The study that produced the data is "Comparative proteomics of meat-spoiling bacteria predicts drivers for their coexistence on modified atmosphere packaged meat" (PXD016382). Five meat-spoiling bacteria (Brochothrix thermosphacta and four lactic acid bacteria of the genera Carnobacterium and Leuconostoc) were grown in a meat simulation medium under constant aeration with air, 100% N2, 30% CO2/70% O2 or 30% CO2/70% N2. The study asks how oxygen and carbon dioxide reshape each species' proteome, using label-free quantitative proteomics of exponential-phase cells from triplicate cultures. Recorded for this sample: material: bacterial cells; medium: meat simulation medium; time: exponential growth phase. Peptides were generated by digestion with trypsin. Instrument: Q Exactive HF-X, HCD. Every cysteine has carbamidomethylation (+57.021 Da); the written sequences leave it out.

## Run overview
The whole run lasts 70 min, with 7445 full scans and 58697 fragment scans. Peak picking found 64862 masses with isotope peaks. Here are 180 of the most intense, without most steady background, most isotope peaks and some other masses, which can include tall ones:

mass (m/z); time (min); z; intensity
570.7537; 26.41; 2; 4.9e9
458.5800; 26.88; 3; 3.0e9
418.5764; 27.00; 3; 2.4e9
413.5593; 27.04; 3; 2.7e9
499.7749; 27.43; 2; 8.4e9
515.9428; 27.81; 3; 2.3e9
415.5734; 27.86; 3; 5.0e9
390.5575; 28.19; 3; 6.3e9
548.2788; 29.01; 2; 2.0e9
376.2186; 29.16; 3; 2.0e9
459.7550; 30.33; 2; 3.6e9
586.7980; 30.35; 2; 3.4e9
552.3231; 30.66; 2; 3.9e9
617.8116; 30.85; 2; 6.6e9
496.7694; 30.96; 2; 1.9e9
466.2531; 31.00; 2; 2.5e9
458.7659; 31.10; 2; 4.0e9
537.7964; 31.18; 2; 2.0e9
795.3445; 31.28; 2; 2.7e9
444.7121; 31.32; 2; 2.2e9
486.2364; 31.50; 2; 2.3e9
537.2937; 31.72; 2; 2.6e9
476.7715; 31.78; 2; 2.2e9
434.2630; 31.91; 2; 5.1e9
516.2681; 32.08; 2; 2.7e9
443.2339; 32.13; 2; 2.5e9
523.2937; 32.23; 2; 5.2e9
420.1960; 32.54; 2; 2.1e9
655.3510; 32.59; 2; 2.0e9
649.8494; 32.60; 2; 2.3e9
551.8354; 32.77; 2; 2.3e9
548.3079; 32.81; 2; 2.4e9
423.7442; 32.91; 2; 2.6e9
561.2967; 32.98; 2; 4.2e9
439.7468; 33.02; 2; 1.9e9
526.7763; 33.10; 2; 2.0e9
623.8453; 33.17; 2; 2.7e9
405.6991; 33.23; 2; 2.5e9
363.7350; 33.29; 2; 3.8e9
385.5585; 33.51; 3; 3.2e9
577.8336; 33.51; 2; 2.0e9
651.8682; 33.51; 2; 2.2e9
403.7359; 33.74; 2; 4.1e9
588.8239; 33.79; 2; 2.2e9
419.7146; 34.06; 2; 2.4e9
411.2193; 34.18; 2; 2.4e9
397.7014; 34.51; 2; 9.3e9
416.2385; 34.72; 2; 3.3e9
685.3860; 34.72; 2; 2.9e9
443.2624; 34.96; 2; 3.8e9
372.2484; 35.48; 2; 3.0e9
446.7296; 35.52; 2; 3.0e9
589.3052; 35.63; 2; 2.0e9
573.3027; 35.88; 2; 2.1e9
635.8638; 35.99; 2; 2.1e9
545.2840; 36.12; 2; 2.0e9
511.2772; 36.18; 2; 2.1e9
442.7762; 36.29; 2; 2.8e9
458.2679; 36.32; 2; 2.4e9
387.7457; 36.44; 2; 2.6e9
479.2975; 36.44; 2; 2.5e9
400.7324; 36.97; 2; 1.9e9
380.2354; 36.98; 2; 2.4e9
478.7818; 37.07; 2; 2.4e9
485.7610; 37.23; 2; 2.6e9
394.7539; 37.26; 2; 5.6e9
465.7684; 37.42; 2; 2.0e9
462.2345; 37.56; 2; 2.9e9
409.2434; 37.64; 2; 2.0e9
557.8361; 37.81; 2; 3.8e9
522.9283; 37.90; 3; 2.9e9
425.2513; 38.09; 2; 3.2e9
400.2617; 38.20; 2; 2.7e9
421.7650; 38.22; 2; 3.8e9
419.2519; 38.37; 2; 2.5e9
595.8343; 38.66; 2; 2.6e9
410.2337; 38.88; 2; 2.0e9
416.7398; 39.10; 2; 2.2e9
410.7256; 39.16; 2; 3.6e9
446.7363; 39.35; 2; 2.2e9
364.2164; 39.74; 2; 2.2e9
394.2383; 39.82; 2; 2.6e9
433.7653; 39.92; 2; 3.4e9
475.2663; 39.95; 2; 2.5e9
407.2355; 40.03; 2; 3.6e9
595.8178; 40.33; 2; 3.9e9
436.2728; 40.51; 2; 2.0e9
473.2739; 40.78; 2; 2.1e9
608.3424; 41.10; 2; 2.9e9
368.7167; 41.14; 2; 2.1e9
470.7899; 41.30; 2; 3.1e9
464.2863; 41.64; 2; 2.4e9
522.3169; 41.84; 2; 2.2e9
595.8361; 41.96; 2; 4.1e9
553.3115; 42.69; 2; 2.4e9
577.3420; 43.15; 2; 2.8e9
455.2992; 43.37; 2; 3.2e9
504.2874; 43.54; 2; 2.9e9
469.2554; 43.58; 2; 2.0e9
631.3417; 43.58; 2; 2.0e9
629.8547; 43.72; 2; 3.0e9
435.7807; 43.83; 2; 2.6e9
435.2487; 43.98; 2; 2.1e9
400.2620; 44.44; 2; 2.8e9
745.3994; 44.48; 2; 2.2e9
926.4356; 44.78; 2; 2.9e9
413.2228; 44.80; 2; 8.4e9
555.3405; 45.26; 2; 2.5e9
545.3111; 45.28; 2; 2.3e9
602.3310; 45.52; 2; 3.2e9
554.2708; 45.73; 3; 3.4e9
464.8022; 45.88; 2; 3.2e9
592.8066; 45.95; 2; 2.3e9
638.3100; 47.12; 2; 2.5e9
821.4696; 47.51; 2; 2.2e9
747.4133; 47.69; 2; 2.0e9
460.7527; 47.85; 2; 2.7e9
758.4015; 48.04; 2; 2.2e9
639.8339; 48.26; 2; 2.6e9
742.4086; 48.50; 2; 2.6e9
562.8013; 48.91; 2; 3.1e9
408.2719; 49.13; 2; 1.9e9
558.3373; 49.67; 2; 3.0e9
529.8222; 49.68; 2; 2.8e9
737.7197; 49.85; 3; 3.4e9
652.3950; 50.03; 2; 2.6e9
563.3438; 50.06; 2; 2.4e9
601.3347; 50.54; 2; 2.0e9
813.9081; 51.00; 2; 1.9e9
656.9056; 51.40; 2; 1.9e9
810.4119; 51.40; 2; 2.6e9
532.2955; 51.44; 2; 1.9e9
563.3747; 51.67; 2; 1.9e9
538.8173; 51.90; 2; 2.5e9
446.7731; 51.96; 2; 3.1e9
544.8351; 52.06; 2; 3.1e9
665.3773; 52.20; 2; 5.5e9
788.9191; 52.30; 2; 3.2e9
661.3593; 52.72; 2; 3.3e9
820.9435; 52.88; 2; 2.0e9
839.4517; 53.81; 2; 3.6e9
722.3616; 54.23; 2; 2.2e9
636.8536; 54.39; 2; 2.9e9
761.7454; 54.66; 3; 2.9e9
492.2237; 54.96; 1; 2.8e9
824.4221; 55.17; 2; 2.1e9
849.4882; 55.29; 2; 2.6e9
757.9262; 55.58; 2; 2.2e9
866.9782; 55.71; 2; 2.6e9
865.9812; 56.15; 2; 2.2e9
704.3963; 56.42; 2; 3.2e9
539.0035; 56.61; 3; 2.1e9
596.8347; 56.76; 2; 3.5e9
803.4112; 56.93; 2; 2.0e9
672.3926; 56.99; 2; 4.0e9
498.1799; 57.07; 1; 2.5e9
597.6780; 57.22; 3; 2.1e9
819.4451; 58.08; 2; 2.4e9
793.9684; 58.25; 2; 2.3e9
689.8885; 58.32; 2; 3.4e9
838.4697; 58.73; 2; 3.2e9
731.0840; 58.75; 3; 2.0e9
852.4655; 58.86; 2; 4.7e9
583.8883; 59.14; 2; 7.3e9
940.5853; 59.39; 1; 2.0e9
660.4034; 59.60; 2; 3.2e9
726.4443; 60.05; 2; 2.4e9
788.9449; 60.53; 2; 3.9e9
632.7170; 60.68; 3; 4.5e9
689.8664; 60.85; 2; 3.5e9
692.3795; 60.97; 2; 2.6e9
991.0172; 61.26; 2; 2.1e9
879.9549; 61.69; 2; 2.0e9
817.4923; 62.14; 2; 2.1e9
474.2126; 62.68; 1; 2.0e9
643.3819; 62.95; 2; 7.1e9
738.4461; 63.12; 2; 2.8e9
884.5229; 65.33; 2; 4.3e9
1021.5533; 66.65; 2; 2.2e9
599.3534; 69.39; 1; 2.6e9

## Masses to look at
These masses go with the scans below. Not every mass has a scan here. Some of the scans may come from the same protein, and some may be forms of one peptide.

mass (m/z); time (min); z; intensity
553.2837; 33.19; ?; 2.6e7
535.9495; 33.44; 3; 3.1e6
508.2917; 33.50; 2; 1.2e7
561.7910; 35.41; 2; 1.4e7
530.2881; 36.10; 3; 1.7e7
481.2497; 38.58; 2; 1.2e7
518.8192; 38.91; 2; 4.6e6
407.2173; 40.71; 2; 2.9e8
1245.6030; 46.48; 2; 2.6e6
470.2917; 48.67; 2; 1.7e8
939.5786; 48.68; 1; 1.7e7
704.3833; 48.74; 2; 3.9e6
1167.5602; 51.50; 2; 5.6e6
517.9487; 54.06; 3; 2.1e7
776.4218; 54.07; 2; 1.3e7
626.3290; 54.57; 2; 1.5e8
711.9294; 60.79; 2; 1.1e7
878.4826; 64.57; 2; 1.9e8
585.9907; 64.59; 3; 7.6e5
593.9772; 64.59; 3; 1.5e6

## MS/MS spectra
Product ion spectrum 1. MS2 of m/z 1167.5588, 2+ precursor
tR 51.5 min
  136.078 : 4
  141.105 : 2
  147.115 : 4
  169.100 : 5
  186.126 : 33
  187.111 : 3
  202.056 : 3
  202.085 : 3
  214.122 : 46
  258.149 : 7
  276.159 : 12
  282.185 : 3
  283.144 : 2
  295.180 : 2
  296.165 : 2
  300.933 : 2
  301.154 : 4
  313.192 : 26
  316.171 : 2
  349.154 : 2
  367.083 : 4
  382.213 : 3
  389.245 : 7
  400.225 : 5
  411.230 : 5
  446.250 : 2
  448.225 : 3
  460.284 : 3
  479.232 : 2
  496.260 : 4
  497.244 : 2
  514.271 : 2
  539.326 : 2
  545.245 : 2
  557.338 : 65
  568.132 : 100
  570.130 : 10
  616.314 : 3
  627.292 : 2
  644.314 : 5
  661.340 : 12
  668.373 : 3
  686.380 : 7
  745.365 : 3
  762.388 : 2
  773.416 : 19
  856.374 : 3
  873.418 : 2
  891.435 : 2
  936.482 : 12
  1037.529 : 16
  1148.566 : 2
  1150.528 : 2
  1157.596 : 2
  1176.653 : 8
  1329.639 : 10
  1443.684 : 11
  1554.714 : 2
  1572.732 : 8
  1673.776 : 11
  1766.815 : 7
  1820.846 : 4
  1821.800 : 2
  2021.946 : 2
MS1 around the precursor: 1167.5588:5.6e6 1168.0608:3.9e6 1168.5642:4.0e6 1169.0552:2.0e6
Candidate peptides:
#1 NVVSNFTENYETYSEPAIEK, probability 99%
Assigned peaks:
136.078: Y immonium
141.105: int. PA-CO
147.115: y1
169.100: int. PA
186.126: a2
187.111: int. VS
202.085: int. SN
214.122: b2
258.149: y2-H2O
276.159: y2
282.185: int. PAI
283.144: int. VSN-H2O
295.180: b3-H2O
296.165: b3-NH3
301.154: int. VSN
313.192: b3
349.154: int. SNF
382.213: b4-H2O
389.245: y3
400.225: b4
411.230: int. EPAI
448.225: int. VSNF
460.284: y4
496.260: b5-H2O
497.244: b5-NH3
514.271: b5
539.326: y5-H2O
557.338: y5
644.314: b6-NH3
661.340: b6
668.373: y6-H2O
686.380: y6
745.365: b7-NH3
762.388: b7
773.416: y7
873.418: b8-H2O
891.435: b8
936.482: y8
1037.529: y9
1148.566: y10-H2O
1150.528: b10-H2O
1329.639: y11
1443.684: y12
1554.714: y13-H2O
1572.732: y13
1673.776: y14
1820.846: y15

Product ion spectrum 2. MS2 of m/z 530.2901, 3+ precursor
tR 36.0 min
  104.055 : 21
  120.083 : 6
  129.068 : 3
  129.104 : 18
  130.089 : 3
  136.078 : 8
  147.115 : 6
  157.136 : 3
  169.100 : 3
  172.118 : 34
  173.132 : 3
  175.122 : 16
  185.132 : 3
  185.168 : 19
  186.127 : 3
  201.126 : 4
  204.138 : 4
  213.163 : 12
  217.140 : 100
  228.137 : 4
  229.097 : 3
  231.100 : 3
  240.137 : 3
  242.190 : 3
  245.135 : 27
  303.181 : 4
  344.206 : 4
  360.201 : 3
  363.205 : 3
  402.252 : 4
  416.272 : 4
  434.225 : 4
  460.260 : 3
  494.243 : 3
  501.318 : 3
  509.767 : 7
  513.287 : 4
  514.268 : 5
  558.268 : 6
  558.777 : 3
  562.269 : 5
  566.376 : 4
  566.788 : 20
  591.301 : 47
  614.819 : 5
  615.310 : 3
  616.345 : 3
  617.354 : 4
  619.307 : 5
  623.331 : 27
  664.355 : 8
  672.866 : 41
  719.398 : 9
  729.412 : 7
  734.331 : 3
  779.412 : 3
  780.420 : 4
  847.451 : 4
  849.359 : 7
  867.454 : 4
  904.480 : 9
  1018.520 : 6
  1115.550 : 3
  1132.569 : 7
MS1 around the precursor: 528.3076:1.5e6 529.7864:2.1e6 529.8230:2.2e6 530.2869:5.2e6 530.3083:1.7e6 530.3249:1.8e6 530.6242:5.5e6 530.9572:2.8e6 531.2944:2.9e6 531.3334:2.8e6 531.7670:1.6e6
Candidate peptides:
#1 MIVLNNGQKPMSTR, probability 99%
Assigned peaks:
104.055: M immonium
175.122: y1
185.168: int. IV-CO
213.163: int. IV
217.140: a2
228.137: int. LN
229.097: int. NN
245.135: b2
344.206: b3
360.201: y6²⁺
363.205: y3
494.243: y4
509.767: y9²⁺
566.788: y10²⁺
591.301: y5
614.819: y11-NH3²⁺
623.331: y11²⁺
664.355: y12-NH3²⁺
672.866: y12²⁺
719.398: y6
729.412: y13²⁺
847.451: y7
904.480: y8
1018.520: y9
1115.550: y10-NH3
1132.569: y10

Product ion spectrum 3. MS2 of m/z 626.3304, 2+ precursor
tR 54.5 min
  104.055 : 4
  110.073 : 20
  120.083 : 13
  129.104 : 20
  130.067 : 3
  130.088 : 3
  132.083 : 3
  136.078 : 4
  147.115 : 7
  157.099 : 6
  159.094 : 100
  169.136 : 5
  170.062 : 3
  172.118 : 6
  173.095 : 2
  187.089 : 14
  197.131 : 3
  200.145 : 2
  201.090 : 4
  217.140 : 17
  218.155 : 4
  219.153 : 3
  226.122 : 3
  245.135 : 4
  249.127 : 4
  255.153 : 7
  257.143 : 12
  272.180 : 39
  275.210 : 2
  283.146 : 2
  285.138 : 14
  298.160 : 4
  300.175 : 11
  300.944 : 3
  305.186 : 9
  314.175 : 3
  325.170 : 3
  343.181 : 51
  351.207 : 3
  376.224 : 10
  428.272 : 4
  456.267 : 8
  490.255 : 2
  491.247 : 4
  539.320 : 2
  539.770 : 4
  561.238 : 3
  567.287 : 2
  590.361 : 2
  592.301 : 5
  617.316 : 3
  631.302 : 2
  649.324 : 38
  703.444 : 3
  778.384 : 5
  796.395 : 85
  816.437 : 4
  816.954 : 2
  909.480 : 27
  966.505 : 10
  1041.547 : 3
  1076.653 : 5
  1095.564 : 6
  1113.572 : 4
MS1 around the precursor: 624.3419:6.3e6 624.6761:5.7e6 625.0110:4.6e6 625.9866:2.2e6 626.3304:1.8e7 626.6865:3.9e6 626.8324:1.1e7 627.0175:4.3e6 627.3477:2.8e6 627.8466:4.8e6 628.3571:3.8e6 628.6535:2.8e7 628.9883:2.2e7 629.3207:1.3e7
Candidate peptides:
#1 GVWIFGTDASAK, probability 99%
Assigned peaks:
120.083: F immonium
129.104: a2
130.088: y1-NH3
147.115: y1
157.099: b2
159.094: W immonium
218.155: y2
272.180: int. WI-CO
300.175: int. WI
305.186: y3
325.170: b3-H2O
343.181: b3
376.224: y4
428.272: a4
456.267: b4
539.770: y10-NH3²⁺
592.301: y6
649.324: y7
778.384: y8-H2O
796.395: y8
909.480: y9
1095.564: y10

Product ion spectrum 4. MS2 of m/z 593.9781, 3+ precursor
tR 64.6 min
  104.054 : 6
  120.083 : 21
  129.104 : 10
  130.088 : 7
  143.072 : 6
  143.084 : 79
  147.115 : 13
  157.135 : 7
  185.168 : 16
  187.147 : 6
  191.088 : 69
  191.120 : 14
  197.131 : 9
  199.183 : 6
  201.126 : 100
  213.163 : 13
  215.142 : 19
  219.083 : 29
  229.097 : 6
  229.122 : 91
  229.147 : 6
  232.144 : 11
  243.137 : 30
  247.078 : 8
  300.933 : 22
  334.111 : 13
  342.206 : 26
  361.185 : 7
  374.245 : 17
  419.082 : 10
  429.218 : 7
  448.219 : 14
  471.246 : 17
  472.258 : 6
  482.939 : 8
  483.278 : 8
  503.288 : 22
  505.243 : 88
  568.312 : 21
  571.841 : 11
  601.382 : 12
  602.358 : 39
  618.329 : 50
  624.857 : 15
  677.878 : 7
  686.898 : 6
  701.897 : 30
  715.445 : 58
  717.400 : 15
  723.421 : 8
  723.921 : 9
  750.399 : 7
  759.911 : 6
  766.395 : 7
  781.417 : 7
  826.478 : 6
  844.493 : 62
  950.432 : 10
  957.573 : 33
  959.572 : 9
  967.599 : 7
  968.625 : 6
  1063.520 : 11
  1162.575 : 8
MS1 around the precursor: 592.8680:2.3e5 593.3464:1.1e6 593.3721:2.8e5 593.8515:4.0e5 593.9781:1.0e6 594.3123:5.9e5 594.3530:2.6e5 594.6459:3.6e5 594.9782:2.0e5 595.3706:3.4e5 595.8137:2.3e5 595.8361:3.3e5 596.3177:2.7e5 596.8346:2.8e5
Candidate peptides: no peptide assigned

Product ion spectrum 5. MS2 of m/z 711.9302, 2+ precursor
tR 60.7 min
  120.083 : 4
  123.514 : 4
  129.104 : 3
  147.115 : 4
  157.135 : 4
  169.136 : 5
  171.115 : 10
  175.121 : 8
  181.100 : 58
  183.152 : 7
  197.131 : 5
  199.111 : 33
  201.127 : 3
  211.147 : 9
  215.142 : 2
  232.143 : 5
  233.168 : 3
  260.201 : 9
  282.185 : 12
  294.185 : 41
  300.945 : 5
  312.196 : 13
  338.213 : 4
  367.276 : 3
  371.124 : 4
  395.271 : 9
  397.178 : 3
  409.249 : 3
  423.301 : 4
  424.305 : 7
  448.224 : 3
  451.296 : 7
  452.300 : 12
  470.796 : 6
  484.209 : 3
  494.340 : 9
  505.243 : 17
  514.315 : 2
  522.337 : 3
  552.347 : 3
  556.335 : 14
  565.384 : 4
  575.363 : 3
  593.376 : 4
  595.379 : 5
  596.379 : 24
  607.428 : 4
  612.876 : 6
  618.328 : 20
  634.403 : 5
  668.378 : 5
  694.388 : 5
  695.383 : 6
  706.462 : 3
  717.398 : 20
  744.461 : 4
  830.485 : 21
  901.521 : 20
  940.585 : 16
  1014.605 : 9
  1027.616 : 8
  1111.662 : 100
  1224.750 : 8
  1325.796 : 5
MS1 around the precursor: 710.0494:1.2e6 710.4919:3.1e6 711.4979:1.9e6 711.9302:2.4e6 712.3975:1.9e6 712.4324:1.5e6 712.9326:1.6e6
Candidate peptides:
#1 PTLPLALVIGSEGR, probability 99%
Assigned peaks:
171.115: a2
175.121: y1
181.100: b2-H2O
183.152: int. LP-CO
197.131: int. TL-H2O
199.111: b2
211.147: int. LP
215.142: int. TL
232.143: y2
282.185: int. PLA
294.185: b3-H2O
312.196: b3
395.271: int. LPLA
409.249: b4
448.224: y4
494.340: a5
505.243: y5
522.337: b5
556.335: y11²⁺
575.363: b6-H2O
593.376: b6
607.428: int. PLALVI
612.876: y12²⁺
618.328: y6
706.462: b7
717.398: y7
830.485: y8
901.521: y9
1014.605: y10
1111.662: y11
1224.750: y12
1325.796: y13

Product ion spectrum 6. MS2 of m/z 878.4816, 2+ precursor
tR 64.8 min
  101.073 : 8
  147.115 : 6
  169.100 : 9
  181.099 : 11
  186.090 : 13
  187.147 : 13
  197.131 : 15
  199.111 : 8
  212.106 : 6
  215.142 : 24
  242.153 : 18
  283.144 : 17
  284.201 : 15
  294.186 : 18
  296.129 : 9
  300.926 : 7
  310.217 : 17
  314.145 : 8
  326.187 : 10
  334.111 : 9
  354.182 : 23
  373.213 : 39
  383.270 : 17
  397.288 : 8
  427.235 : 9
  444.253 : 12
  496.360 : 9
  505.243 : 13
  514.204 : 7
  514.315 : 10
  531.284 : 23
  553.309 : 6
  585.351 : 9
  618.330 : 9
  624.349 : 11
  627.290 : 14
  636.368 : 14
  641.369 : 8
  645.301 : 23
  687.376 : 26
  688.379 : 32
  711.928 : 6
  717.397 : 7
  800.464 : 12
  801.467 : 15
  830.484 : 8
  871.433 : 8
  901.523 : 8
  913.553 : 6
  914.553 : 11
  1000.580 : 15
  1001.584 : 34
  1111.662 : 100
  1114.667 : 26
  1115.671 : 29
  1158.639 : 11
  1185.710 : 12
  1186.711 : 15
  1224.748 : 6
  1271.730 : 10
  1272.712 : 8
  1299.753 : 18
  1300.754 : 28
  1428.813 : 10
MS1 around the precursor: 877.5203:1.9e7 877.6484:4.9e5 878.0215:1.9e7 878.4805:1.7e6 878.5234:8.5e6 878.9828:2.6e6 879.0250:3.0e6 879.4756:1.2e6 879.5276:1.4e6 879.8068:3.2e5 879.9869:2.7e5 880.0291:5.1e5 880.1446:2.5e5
Compared with scan 5, the neutral mass is about 333.10 Da heavier. Recurring here: that scan's y5, y6, y7, y8, y9, y11 and y12. Moved by the same mass: scan 5's b3 to 645.301 (b6 here).
Candidate peptides:
#1 SMDPTLPLALVIGSEGR, probability 99%
Assigned peaks:
284.201: int. ALV
334.111: b3
383.270: int. LVIG
397.288: int. LALV
505.243: y5
514.204: b5-H2O
618.330: y6
627.290: b6-H2O
645.301: b6
711.928: y14²⁺
717.397: y7
830.484: y8
901.523: y9
1111.662: y11
1224.748: y12
Apparently also in the isolation window: ITLQNALSLIGVSAPEK, charge 2, m/z 877.52; its peaks: y1 147.115, b2 215.142, y3 373.213, y4 444.253, y5 531.284, b6 641.369, y7 687.376, y8 800.464, y9 913.553, y10 1000.580

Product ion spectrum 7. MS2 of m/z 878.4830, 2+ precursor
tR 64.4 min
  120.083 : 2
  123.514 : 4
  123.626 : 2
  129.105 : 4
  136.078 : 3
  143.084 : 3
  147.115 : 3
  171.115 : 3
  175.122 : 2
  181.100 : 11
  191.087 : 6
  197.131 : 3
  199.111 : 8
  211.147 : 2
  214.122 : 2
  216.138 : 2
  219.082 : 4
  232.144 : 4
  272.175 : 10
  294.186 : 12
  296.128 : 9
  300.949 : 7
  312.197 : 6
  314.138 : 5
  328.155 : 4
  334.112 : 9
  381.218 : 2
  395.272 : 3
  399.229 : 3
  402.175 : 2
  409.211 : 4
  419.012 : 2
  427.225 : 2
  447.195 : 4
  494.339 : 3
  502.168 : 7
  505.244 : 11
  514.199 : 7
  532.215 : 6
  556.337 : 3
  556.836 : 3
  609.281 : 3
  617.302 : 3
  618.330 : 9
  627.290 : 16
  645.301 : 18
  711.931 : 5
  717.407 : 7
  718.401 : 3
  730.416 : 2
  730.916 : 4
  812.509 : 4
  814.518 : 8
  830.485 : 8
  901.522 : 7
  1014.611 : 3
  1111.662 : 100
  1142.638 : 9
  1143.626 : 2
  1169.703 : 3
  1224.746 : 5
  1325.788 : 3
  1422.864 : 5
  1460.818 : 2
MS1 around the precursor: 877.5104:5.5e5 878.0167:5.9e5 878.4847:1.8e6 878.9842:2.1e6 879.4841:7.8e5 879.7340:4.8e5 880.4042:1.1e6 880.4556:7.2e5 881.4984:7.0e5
Same precursor as scan 6 and at about the same time. Recurring here: scan 6's b6, y5, y6, y8, y9, y11, y12 and y14²⁺.
Candidate peptides:
#1 SMDPTLPLALVIGSEGR, probability 99%
Assigned peaks:
171.115: int. IG
175.122: y1
181.100: int. PT-H2O
191.087: a2
199.111: int. PT
211.147: int. LP
219.082: b2
232.144: y2
294.186: int. PTL-H2O
296.128: int. DPT-H2O
312.197: int. PTL
314.138: int. DPT
334.112: b3
395.272: int. LPLA
427.225: int. DPTL
494.339: int. PLALV
505.244: y5
514.199: b5-H2O
532.215: b5
556.337: y11²⁺
556.836: y11²⁺ M+1
617.302: a6
618.330: y6
627.290: b6-H2O
645.301: b6
711.931: y14²⁺
830.485: y8
901.522: y9
1014.611: y10
1111.662: y11
1224.746: y12
1325.788: y13
1422.864: y14

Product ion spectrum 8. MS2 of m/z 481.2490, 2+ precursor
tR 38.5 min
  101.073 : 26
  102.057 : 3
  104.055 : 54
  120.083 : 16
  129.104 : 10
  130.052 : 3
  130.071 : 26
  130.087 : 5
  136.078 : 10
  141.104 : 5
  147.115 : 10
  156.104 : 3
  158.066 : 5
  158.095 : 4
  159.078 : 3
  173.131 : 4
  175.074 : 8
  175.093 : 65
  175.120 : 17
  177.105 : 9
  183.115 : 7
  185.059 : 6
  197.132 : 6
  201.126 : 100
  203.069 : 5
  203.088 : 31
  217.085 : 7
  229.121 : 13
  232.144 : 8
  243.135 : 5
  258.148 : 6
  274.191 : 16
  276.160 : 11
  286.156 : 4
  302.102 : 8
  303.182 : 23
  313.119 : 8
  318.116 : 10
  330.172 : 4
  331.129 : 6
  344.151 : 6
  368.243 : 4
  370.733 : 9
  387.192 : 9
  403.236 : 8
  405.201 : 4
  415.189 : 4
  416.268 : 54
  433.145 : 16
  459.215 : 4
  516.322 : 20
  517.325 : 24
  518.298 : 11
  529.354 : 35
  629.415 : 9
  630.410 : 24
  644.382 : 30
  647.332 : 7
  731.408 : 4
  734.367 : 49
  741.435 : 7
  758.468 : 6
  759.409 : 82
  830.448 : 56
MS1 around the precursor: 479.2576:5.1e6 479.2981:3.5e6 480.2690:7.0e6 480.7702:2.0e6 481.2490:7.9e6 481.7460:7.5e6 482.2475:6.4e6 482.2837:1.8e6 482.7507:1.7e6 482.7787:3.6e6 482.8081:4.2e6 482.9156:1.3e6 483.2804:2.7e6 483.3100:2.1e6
Candidate peptides:
#1 MADDIIAGR, probability 99%
Assigned peaks:
104.055: M immonium
158.095: y1-NH3
175.093: a2
175.120: y1
201.126: int. DI-CO
203.088: b2
229.121: int. DI
232.144: y2
286.156: y3-NH3
302.102: int. ADD
303.182: y3
318.116: b3
344.151: int. DDI
415.189: int. ADDI
416.268: y4
433.145: b4
529.354: y5
644.382: y6
759.409: y7
830.448: y8

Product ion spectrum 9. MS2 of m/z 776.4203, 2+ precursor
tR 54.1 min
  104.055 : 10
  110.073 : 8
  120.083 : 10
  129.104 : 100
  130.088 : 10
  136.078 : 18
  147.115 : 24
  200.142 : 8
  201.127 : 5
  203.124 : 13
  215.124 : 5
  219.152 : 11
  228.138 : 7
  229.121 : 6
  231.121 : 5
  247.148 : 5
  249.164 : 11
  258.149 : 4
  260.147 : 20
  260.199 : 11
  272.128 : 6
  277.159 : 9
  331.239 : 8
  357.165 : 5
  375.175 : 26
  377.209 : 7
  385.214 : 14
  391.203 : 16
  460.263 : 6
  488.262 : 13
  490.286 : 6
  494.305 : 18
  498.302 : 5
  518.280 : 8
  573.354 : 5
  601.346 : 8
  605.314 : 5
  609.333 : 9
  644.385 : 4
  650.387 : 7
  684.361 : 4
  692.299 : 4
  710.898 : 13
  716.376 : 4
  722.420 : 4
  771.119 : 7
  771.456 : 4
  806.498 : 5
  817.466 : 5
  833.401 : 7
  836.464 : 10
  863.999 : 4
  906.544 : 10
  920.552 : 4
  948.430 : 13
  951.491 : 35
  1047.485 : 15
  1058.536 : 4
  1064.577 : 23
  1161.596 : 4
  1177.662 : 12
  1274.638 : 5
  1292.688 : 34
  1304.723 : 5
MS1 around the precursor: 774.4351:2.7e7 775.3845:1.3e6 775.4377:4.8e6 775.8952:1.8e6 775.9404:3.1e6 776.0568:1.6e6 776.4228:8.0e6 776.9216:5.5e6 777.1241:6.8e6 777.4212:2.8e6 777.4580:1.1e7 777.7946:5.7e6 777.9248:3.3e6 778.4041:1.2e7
Candidate peptides:
#1 MKDLIDNIDYALK, probability 99%
Assigned peaks:
104.055: M immonium
129.104: y1-H2O
130.088: y1-NH3
136.078: Y immonium
147.115: y1
200.142: int. NI-CO
201.127: int. DL-CO
228.138: int. NI
229.121: int. DL
260.147: b2
260.199: y2
331.239: y3
357.165: b3-H2O
375.175: b3
460.263: a4
488.262: b4
494.305: y4
573.354: a5
601.346: b5
609.333: y5
710.898: y12²⁺
716.376: b6
722.420: y6
836.464: y7
951.491: y8
1058.536: b9
1064.577: y9
1177.662: y10
1274.638: b11-H2O
1292.688: y11

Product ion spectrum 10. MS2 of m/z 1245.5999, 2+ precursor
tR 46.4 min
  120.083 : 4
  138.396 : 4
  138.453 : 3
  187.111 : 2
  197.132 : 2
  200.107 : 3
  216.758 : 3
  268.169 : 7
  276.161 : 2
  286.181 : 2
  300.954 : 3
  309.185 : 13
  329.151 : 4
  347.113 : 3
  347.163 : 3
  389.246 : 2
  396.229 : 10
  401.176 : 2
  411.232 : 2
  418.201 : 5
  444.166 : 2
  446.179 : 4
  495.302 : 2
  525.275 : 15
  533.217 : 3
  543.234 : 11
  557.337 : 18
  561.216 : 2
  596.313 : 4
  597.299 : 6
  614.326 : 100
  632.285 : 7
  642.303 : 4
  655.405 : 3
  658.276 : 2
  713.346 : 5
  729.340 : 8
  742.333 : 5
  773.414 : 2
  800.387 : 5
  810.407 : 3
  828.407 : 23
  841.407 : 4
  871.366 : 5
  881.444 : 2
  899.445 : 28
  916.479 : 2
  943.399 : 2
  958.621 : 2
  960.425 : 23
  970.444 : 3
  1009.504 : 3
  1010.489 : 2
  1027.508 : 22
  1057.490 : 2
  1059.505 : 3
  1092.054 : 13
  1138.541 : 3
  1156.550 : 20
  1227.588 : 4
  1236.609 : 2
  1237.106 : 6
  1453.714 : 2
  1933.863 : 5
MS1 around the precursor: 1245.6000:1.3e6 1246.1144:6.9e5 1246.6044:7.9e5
Relative to scan 1, this peptide measures about 156.08 Da heavier. The peaks in common include scan 1's y2, y3, y5 and y7.
Candidate peptides:
#1 RNVVSNFTENYETYSEPAIEK, probability 60%
Assigned peaks:
120.083: F immonium
276.161: y2
389.246: y3
557.337: y5
713.346: y12-H2O²⁺
773.414: y7
1236.609: p-H2O²⁺
1237.106: p-NH3²⁺
1453.714: b12
1933.863: b16

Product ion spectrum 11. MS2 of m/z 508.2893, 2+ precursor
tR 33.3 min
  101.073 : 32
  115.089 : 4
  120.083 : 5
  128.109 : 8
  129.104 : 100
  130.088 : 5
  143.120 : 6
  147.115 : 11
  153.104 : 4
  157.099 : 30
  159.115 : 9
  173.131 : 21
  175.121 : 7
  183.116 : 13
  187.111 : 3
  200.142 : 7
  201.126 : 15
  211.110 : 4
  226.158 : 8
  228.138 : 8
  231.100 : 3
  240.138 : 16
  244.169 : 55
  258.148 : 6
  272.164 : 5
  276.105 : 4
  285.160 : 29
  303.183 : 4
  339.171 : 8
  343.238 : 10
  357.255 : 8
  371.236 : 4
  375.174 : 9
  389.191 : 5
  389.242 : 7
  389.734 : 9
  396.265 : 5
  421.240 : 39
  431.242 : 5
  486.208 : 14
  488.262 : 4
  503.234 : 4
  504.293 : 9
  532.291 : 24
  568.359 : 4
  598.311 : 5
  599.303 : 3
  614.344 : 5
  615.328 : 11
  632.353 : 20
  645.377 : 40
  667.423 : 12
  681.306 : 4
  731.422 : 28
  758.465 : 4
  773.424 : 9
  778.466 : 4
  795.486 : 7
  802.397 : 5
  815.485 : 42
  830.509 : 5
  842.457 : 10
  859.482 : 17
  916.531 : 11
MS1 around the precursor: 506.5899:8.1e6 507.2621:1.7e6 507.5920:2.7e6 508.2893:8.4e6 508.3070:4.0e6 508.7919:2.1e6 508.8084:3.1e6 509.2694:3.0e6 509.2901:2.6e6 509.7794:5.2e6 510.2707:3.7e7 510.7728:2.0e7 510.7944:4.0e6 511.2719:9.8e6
Candidate peptides:
#1 GVQVQM(ox)IPK, probability 99%
Assigned peaks:
101.073: Q immonium
129.104: a2
130.088: y1-NH3
147.115: y1
157.099: b2
226.158: y2-H2O
244.169: y2
285.160: b3
357.255: y3
375.174: int. VQM(ox)
389.191: int. QM(ox)I
488.262: int. VQM(ox)I
503.234: int. QVQM(ox)
504.293: y4
615.328: y5-NH3
632.353: y5
667.423: y6-CH4SO
731.422: y6
795.486: y7-CH4SO
842.457: y7-NH3
859.482: y7

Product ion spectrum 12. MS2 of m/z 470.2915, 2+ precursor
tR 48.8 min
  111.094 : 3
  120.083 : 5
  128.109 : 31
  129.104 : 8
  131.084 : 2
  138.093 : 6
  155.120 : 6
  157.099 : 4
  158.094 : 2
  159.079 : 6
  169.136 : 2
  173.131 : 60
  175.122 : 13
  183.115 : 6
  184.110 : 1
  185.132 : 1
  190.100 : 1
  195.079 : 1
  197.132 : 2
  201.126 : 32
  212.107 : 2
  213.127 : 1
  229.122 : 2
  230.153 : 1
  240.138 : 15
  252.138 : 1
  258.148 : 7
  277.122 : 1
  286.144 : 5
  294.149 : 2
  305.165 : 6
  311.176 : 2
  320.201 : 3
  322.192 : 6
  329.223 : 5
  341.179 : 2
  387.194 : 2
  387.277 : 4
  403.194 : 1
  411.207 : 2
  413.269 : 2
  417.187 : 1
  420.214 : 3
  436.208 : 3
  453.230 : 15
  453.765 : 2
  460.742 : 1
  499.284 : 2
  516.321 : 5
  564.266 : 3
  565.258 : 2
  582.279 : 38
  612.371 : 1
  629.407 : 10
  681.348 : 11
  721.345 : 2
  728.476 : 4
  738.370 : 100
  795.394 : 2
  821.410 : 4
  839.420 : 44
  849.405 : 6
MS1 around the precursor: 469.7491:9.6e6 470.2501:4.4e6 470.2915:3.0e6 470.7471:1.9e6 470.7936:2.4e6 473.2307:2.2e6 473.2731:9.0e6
Candidate peptides:
#1 NPVLEVLR, probability 90%
Assigned peaks:
158.094: y1-NH3
175.122: y1
184.110: a2
195.079: b2-NH3
212.107: b2
294.149: b3-NH3
311.176: b3
387.277: y3
413.269: y7²⁺
516.321: y4
629.407: y5
728.476: y6

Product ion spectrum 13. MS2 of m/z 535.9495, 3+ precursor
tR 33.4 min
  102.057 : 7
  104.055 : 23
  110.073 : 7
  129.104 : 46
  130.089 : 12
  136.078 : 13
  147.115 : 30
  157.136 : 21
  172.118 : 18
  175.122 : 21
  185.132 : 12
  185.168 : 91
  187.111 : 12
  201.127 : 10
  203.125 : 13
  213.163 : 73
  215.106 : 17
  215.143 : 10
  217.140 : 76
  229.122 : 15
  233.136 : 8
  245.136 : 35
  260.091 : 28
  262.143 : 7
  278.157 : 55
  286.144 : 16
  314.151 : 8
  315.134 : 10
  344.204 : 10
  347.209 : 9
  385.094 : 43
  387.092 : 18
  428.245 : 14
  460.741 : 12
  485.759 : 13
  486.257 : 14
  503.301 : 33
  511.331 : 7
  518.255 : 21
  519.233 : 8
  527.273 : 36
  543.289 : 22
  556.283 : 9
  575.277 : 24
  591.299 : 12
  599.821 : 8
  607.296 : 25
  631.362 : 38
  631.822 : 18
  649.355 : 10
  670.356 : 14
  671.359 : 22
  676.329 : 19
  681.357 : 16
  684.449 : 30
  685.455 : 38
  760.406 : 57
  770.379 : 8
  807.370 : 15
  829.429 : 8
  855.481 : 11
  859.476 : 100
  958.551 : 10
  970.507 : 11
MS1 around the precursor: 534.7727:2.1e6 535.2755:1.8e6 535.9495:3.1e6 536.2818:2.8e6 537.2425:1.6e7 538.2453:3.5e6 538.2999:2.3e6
Against scan 2, this peptide measures about 16.98 Da heavier. The peaks in common include that scan's b2, b3 and y1. Shifted by that mass, divided by the ion's charge: scan 2's y9²⁺ to 518.255, y10²⁺ to 575.277, y11²⁺ to 631.822, y12²⁺ to 681.357.
Candidate peptides:
#1 MIVLNN(deam)GQKPM(ox)STR, probability 95%
Assigned peaks:
104.055: M immonium
175.122: y1
217.140: a2
245.136: b2
344.204: b3
460.741: y8²⁺
486.257: y9-CH4SO²⁺
518.255: y9²⁺
575.277: y10²⁺
599.821: y11-CH4SO²⁺
607.296: y5
631.822: y11²⁺
649.355: y12-CH4SO²⁺
681.357: y12²⁺

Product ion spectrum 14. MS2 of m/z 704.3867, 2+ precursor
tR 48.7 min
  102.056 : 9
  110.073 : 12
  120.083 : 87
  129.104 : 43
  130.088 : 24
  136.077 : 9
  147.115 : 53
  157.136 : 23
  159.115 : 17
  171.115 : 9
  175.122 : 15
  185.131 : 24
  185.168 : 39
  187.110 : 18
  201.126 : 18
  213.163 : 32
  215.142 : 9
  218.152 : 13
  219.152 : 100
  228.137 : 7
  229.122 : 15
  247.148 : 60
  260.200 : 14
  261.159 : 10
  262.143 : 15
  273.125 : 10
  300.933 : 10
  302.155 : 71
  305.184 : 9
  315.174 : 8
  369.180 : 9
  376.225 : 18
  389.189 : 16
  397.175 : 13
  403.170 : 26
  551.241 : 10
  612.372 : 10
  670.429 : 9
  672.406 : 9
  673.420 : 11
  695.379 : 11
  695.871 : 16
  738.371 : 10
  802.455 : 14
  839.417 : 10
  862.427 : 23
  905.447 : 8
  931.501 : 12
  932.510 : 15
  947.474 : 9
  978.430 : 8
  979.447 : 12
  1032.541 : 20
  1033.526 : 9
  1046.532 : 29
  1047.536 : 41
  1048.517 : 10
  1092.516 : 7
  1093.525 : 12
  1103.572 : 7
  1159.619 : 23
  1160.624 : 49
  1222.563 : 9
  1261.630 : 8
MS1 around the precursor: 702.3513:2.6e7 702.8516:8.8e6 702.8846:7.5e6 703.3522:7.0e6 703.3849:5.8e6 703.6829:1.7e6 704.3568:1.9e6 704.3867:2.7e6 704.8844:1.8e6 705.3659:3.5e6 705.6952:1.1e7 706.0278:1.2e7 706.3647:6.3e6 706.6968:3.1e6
Compared with scan 3, the neutral mass is about 156.11 Da heavier. Shared peaks include that scan's y1, y2, y3 and y4. Moved by the same mass: that scan's b4 to 612.372 (b5 here).
Candidate peptides:
#1 RGVWIFGTDASAK, probability 90%
Assigned peaks:
120.083: F immonium
129.104: y1-H2O
130.088: y1-NH3
147.115: y1
201.126: y2-NH3
218.152: y2
305.184: y3
376.225: y4
612.372: b5
695.379: p-H2O²⁺
695.871: p-NH3²⁺
1032.541: b9
1103.572: b10
1261.630: b12

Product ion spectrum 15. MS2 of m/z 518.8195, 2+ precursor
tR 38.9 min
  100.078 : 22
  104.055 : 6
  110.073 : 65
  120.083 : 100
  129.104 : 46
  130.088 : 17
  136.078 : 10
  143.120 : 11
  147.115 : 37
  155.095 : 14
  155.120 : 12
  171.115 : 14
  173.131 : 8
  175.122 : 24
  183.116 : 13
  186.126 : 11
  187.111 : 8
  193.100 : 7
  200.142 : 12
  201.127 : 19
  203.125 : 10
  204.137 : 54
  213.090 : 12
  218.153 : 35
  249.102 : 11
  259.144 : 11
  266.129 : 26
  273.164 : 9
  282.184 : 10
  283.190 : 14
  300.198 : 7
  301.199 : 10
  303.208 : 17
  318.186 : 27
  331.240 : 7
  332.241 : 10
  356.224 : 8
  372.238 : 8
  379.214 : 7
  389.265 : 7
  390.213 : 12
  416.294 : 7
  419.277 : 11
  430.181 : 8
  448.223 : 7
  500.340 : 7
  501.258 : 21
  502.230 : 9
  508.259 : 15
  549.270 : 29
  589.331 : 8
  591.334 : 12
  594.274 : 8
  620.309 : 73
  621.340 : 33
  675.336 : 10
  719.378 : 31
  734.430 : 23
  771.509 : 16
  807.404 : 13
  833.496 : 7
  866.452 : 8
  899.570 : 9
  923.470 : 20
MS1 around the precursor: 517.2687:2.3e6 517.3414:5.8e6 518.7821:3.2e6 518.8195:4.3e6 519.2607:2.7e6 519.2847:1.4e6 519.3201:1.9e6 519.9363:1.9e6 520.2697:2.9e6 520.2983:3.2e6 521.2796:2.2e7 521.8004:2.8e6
Candidate peptides:
#1 HQIEILVGK, probability 99%
Assigned peaks:
110.073: H immonium
129.104: y1-H2O
130.088: y1-NH3
147.115: y1
186.126: y2-H2O
187.111: y2-NH3
204.137: y2
249.102: b2-NH3
266.129: b2
303.208: y3
356.224: int. IEI
379.214: b3
416.294: y4
508.259: b4
621.340: b5
734.430: b6
771.509: y7
833.496: b7
899.570: y8
Apparently also in the isolation window: LGFVATSGER, charge 2, m/z 518.78; its peaks: b2 171.115, y1 175.122, b3 318.186, y4 448.223, y5 549.270, y6 620.309, y7 719.378, y8 866.452, y9 923.470

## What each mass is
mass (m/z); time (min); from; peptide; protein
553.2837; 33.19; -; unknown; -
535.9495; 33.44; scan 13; MIVLNN(deam)GQKPM(ox)STR; DUF262 domain-containing protein (A0A291KHV5)
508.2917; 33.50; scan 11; GVQVQM(ox)IPK; rlmB
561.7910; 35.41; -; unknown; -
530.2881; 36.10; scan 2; MIVLNNGQKPMSTR; DUF262 domain-containing protein (A0A291KHV5)
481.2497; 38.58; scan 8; MADDIIAGR; rlmB
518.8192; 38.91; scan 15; HQIEILVGK; DUF262 domain-containing protein (A0A291KHV5)
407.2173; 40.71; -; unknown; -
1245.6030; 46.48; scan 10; RNVVSNFTENYETYSEPAIEK (uncertain); DUF262 domain-containing protein (A0A291KHV5), if the peptide is right
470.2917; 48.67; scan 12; NPVLEVLR; rlmB
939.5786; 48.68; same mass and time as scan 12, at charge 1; NPVLEVLR; rlmB
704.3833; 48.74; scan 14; RGVWIFGTDASAK; rlmB
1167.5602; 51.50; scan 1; NVVSNFTENYETYSEPAIEK; DUF262 domain-containing protein (A0A291KHV5)
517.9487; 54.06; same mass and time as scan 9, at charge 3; MKDLIDNIDYALK; DUF262 domain-containing protein (A0A291KHV5)
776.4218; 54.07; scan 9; MKDLIDNIDYALK; DUF262 domain-containing protein (A0A291KHV5)
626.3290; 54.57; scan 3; GVWIFGTDASAK; rlmB
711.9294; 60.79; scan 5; PTLPLALVIGSEGR; rlmB
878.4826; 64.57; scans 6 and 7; SMDPTLPLALVIGSEGR; rlmB
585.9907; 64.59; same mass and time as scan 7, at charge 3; SMDPTLPLALVIGSEGR; rlmB
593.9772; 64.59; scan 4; unknown; -

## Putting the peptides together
- Scans 1, 2, 9, 13 and 15: 4 peptides of DUF262 domain-containing protein (CNY62_09885, A0A291KHV5). These scans cover residues 142-164, 294-306 and 321-340 of its 351 residues. Scan 10 may belong here too.
- Scans 3, 5, 6, 7, 8, 11, 12 and 14: 7 peptides of 23S rRNA (Guanosine(2251)-2'-O)-methyltransferase RlmB (rlmB, A0A1D2KGZ7). These scans cover residues 1-17, 47-55, 167-179 and 184-200 of its 247 residues.